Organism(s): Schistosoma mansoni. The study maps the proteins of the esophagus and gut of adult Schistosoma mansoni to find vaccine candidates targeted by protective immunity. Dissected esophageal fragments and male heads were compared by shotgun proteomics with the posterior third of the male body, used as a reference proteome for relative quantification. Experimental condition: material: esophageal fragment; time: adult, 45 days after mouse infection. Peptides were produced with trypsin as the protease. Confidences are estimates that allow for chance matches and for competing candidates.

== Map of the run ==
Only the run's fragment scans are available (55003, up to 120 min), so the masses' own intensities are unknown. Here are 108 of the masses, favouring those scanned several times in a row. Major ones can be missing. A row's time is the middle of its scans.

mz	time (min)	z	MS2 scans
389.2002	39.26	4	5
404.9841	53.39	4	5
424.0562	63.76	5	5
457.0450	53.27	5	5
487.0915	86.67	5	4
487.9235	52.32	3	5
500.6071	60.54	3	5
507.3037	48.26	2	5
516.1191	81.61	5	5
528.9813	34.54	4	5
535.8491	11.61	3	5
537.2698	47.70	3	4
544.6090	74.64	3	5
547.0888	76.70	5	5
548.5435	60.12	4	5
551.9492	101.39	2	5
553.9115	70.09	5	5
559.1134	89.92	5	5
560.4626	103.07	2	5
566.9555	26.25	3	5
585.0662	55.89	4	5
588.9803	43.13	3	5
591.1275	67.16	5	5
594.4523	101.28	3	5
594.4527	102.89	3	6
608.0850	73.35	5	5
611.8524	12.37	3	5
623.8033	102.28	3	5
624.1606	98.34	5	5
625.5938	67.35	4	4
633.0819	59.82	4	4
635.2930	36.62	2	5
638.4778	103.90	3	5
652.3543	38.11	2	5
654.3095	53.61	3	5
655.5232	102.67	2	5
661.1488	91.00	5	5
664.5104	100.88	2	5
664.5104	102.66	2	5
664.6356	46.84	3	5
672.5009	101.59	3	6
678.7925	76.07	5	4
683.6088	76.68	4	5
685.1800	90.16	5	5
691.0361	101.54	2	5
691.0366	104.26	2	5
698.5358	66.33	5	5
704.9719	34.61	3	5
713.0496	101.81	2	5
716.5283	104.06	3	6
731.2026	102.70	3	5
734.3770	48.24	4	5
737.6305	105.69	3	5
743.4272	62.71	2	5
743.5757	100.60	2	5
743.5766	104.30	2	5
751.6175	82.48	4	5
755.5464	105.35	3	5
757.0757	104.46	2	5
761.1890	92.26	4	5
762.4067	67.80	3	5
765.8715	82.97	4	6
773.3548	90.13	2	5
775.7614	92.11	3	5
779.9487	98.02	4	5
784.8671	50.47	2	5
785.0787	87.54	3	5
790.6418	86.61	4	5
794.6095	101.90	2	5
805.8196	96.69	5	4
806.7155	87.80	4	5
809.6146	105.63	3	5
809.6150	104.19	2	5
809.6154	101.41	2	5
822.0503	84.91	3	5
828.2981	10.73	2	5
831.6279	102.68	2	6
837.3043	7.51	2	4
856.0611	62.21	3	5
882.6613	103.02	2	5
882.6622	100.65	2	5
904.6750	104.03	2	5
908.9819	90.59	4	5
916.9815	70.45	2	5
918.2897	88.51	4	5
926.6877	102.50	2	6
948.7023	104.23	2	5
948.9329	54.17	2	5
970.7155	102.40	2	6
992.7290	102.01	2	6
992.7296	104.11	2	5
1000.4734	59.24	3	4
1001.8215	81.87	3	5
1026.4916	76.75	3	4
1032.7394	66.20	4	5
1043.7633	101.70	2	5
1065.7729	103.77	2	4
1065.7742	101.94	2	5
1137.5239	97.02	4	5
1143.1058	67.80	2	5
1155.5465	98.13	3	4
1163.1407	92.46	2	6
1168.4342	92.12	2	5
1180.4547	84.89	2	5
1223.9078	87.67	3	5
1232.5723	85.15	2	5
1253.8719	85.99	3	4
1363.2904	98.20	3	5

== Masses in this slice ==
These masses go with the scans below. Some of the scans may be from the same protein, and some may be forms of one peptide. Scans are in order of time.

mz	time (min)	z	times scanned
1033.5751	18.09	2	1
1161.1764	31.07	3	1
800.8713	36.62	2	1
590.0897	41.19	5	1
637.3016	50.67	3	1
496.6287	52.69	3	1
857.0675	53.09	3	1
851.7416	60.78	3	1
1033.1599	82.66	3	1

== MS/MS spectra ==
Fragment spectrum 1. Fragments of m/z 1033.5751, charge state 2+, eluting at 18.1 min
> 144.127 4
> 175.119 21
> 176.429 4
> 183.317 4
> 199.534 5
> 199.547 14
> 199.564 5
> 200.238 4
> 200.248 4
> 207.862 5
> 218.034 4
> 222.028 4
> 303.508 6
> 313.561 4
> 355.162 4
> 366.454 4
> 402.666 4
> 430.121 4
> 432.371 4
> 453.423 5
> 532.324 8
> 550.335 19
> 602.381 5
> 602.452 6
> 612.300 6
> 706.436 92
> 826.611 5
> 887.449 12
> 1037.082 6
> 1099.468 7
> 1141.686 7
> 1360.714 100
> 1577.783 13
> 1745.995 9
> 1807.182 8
Ion assignments: none made
First choice: not identified

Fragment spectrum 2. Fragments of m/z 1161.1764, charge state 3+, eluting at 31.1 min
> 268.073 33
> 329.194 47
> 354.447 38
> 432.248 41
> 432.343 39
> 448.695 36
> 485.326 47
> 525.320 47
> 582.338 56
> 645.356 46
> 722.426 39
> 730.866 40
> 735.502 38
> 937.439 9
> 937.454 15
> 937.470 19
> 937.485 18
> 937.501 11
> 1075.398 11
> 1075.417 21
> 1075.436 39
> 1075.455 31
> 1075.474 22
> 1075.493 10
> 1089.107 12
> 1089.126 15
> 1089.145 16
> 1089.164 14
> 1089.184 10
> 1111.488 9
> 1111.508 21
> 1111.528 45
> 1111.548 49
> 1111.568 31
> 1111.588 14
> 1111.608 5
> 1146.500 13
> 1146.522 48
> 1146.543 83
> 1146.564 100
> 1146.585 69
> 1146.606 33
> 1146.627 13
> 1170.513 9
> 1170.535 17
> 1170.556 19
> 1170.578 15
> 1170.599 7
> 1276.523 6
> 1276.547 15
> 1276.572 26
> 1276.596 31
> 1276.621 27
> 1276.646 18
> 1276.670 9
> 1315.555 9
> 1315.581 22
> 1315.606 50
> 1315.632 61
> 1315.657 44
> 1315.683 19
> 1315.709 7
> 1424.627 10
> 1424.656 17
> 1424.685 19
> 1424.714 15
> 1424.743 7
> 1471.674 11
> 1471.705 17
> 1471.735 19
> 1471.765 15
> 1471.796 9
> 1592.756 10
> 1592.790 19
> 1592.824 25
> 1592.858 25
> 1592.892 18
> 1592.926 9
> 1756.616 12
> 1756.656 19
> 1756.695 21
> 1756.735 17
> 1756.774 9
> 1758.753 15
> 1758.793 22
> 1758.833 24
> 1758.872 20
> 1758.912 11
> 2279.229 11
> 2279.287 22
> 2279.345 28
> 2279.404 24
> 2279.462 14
Ion assignments: none made
First choice: unidentified

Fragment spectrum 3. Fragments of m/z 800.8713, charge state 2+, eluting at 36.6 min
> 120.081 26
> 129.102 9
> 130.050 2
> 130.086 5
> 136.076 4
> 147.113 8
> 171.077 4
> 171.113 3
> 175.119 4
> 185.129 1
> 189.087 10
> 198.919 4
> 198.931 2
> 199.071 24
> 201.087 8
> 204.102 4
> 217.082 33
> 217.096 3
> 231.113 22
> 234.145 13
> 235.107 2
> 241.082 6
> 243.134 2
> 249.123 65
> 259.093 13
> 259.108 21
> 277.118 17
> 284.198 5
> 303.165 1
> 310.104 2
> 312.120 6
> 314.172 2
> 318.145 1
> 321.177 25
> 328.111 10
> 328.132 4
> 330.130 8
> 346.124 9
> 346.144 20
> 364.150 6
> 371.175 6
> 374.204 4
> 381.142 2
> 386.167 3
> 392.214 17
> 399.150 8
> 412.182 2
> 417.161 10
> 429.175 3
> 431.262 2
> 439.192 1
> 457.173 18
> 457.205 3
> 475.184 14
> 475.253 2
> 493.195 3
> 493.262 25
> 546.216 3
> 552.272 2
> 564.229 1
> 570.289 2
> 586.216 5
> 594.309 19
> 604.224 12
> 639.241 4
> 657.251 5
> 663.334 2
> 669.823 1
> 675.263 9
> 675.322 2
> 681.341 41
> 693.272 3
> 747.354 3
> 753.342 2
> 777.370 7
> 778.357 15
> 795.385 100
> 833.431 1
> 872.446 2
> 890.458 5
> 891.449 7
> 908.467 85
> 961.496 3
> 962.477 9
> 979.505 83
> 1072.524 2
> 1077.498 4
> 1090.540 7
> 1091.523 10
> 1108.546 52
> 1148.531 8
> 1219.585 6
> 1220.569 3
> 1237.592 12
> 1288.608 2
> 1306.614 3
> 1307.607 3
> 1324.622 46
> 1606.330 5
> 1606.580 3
Ion assignments: imm F 120.08, y1-18 129.10, y1-17 130.09, y1 147.11, int(ST-18) 171.08, int(AL) 185.13, int(ST) 189.09, int(SE-18) 199.07, int(EA) 201.09, int(SE) 217.08, int(FS-18) 217.10, y2 234.15, int(FS) 235.11, int(EE-18) 241.08, a2 249.12, int(EE) 259.09, b2-18 259.11, b2 277.12, y3-18 303.17, int(EEA-18) 312.12, int(EAL) 314.17, y3 321.18, int(SEE-18) 328.11, int(EEA) 330.13, int(SEE) 346.12, b3-18 346.14, b3 364.15, y4-18 374.20, y4 392.21, int(SEEA) 417.16, b4-18 475.18, y5-18 475.25, b4 493.20, y5 493.26, y6 594.31, b5-18 604.22, y7-18 663.33, b6-18 675.26, y7 681.34, b6 693.27, y8-18 777.37, y8-17 778.36, y8 795.39, y9-18 890.46, y9-17 891.45, y9 908.47, y10-18 961.50, y10-17 962.48, y10 979.51, y11-18 1090.54, y11-17 1091.52, y11 1108.55, y12-18 1219.59, y12-17 1220.57, y12 1237.59, y13-18 1306.61, y13-17 1307.61, y13 1324.62
First choice: EFSEEALNSTTASSK
ID confidence: near certain
Close rivals: none

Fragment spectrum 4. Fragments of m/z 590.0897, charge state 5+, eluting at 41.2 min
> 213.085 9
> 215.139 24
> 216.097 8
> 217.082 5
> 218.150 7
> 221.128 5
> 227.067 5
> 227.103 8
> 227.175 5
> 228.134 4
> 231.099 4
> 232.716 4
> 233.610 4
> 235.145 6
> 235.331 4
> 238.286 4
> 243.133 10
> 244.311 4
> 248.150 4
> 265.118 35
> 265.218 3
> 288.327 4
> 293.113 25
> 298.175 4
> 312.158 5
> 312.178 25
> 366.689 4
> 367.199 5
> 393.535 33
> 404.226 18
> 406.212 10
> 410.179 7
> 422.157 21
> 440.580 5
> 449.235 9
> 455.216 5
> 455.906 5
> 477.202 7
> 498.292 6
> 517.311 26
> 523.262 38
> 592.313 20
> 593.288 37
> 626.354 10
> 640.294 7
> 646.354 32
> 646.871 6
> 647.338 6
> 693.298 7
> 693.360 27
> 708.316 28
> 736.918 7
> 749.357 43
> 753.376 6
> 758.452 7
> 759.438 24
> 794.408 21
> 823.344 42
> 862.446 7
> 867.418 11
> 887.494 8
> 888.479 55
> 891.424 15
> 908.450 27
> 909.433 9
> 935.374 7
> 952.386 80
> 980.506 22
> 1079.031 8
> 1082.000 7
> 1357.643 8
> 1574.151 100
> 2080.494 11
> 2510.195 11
Ion assignments: none made
First choice: unknown

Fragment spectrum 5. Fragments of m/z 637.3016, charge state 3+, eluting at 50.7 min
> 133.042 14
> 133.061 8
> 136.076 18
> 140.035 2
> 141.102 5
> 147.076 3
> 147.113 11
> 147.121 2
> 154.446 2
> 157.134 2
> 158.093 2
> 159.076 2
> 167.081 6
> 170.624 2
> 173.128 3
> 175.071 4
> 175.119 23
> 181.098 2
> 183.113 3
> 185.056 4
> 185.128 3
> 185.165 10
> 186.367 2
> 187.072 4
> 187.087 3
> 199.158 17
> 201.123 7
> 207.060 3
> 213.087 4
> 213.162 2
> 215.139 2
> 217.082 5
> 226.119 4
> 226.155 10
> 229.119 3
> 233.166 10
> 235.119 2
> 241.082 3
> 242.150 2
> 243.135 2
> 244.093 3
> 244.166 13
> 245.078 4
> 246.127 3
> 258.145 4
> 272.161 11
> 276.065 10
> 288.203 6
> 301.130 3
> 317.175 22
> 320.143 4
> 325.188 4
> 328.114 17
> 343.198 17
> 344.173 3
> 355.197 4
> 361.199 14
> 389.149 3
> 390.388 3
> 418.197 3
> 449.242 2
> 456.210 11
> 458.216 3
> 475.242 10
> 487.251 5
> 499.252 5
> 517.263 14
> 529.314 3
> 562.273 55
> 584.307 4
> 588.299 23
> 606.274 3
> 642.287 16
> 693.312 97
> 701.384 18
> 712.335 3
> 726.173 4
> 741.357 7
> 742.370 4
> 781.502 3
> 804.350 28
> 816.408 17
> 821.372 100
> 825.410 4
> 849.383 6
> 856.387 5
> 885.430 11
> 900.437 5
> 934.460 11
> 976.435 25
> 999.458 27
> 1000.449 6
Ion assignments: imm C(cam) 133.04, a2 147.08, int(AI-28) 157.13, y1-17 158.09, b2 175.07, y1 175.12, int(AI) 185.13, int(ID-28) 201.12, int(ID) 229.12, int(LQ) 242.15, int(DC[+57.0215]) 276.07, int(NW) 301.13, int(DKV) 343.20, y2-17 344.17, y2 361.20, int(IDC[+57.0215]) 389.15, b4 418.20, y3-17 458.22, y3 475.24, b5-18 499.25, b5 517.26, y4 562.27, b6 588.30, y5 693.31, b7 701.38, y6-17 804.35, b8 816.41, y6 821.37, y7 934.46, b9 976.44
First choice: SSDKVAIDC[+57.0215]LQMSNWR
ID confidence: near certain
Close rivals: none

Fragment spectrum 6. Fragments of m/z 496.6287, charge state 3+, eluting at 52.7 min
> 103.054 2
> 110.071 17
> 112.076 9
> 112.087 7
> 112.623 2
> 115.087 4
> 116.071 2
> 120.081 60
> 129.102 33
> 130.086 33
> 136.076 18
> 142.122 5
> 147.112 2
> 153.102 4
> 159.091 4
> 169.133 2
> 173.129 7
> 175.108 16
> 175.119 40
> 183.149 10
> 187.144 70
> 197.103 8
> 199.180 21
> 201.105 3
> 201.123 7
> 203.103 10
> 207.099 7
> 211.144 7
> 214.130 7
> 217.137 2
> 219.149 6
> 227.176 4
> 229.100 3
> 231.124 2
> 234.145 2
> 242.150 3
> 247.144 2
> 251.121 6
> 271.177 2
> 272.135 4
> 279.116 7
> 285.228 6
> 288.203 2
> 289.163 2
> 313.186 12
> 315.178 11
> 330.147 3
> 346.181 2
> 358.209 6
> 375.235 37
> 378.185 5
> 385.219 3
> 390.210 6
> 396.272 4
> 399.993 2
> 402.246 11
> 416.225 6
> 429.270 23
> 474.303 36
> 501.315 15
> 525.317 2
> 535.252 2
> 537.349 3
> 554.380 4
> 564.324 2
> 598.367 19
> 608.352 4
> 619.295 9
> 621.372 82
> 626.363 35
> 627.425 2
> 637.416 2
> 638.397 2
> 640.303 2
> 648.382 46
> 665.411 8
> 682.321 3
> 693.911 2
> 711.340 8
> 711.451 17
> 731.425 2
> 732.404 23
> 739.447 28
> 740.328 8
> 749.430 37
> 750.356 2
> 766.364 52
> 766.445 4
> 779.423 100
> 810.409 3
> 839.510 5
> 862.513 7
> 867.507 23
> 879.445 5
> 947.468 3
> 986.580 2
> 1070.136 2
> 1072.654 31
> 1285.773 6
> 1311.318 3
Ion assignments: imm R-17 112.09, imm F 120.08, int(SI-28) 173.13, a2 175.11, y1 175.12, int(PI-28) 183.15, int(IL-28) 199.18, int(SI) 201.12, b2 203.10, int(PI) 211.14, int(GR) 214.13, int(FV-28) 219.15, int(IL) 227.18, int(LQ) 242.15, int(FV) 247.14, y2-17 271.18, y2 288.20, int(TGR) 315.18, y3-17 358.21, y3 375.24, b4 416.23, y4 474.30, a6 598.37, b6-18 608.35, y5 621.37, b6 626.36, b12-18^2+ 648.38, y12^2+ 693.91, a7 711.45, y6-18 731.43, y6-17 732.40, b7 739.45, y6 749.43, a8 839.51, y7 862.51, b8 867.51, y9 1072.65, y11 1285.77
First choice: TTGRPILQFVSIR
ID confidence: near certain
Close rivals: none

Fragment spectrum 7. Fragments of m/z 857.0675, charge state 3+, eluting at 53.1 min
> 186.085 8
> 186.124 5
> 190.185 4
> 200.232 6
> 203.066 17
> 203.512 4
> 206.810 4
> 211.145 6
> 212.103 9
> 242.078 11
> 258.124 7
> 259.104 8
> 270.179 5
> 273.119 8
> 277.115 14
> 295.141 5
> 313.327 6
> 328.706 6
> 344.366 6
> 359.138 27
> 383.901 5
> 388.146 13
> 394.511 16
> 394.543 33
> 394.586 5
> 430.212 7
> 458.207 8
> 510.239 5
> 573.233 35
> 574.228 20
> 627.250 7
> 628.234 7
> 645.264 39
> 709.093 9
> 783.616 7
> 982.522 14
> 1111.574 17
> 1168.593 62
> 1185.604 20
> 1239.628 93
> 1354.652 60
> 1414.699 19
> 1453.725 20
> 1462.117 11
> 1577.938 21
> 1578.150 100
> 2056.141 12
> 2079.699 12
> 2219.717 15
Ion assignments: b2 203.07, int(IP) 211.15, int(PGG) 212.10, b3-18 242.08, int(WA) 258.12, int(SGQ) 273.12, int(PGGM[+15.9949]) 359.14, b4 388.15, int(PGGM[+15.9949]V) 458.21, int(PGGM[+15.9949]VD) 573.23, b5 574.23, b6-18 627.25, b6-17 628.23, b6 645.26, y8 982.52, y9 1111.57, y10 1168.59, y11 1239.63, y12 1354.65, y13 1453.73
First choice: DSGQWAIPGGM[+15.9949]VDAGENYTSTLKR
ID confidence: very likely
Close rivals: none

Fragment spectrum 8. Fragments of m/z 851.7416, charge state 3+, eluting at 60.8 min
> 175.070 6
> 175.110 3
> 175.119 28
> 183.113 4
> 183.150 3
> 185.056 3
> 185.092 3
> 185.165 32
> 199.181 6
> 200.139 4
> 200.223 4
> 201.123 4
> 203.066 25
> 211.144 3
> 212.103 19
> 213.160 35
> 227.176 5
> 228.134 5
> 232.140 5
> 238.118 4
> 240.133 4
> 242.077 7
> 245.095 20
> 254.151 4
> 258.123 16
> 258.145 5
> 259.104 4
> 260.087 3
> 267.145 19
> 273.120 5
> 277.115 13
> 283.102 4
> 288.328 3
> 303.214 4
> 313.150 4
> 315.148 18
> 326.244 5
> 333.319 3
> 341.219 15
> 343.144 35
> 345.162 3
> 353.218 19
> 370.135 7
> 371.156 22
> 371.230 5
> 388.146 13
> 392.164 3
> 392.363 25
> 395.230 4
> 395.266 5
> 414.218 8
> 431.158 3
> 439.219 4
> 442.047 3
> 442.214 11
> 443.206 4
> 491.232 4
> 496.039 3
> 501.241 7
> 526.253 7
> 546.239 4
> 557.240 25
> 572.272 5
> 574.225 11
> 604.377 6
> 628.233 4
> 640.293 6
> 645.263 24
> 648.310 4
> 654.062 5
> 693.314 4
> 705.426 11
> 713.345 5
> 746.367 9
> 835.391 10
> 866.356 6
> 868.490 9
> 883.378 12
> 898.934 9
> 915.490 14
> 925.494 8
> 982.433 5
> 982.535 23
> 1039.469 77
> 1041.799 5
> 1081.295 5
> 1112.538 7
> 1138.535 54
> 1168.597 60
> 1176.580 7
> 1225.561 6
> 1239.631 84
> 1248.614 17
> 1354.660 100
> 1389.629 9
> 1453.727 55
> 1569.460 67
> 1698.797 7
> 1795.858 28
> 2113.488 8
Relative to scan 7, the neutral mass is about 15.98 Da lighter. Shared peaks include that scan's b4, b5, b6, y8, y10, y11, y12 and y13.
Ion assignments: a2 175.07, y1 175.12, b2-18 185.06, y3-17^2+ 200.14, b2 203.07, int(PGG) 212.10, b3-18 242.08, b3 260.09, int(SGQ) 273.12, y2 303.21, int(PGGM) 343.14, int(GGMV) 345.16, y6^2+ 353.22, b4-18 370.14, b4 388.15, int(PGGMV) 442.21, int(GQWA) 443.21, int(PGGMVD) 557.24, b5 574.23, y5 604.38, b6-17 628.23, b6 645.26, y6 705.43, y7 868.49, y8 982.54, y10 1168.60, y11 1239.63, y12 1354.66, y13 1453.73, y16 1698.80, y17 1795.86
First choice: DSGQWAIPGGMVDAGENYTSTLKR
ID confidence: near certain
Close rivals: none
Another precursor seems to contribute: VIISAPSADAPM[+15.9949]FVVGVNENSYEK, charge 3, m/z 851.76; its peaks: b2 213.16, b3 326.24, y3 439.22, y4 526.25, y5 640.29, y7 883.38, b10 925.49, y9 1039.47, y10 1138.54

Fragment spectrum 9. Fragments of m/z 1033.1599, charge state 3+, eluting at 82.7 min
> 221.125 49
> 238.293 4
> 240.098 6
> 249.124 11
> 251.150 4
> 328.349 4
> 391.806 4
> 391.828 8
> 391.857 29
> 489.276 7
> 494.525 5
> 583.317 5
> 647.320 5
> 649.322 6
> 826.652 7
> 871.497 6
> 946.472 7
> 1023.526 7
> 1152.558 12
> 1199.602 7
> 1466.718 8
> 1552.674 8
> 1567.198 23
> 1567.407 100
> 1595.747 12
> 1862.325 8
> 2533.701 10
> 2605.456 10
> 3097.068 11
Ion assignments: a2 221.13, b2 249.12, y4 489.28, y8 1023.53, y9 1152.56, y12 1466.72, y13 1595.75
First choice: TFEQDFSGNIIHLESQVEEEYISNLR
ID confidence: toss-up
Close rivals: none

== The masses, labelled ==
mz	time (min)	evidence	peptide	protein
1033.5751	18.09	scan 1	unknown	-
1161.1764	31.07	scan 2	unknown	-
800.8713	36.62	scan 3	EFSEEALNSTTASSK	Nudix hydrolase domain-containing protein (A0A3Q0KN44)
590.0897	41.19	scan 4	unknown	-
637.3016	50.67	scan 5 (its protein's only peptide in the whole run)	SSDKVAIDC[+57.0215]LQMSNWR	Defective in cullin neddylation protein (G4V5D9) (rests on one peptide)
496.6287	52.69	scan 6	TTGRPILQFVSIR	Nudix hydrolase domain-containing protein (A0A3Q0KN44)
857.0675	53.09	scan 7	DSGQWAIPGGM[+15.9949]VDAGENYTSTLKR	Nudix hydrolase domain-containing protein (A0A3Q0KN44)
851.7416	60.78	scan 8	DSGQWAIPGGMVDAGENYTSTLKR	Nudix hydrolase domain-containing protein (A0A3Q0KN44)
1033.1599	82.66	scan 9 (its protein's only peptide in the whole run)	TFEQDFSGNIIHLESQVEEEYISNLR (uncertain)	DNAj homolog subfamily B member, putative (A0A3Q0KM45), if the peptide is right (rests on one peptide)

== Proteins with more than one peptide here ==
- Scans 3, 6, 7 and 8: 3 peptides of Nudix hydrolase domain-containing protein (A0A3Q0KN44). These scans cover residues 173-185 and 188-226 of its 320 residues.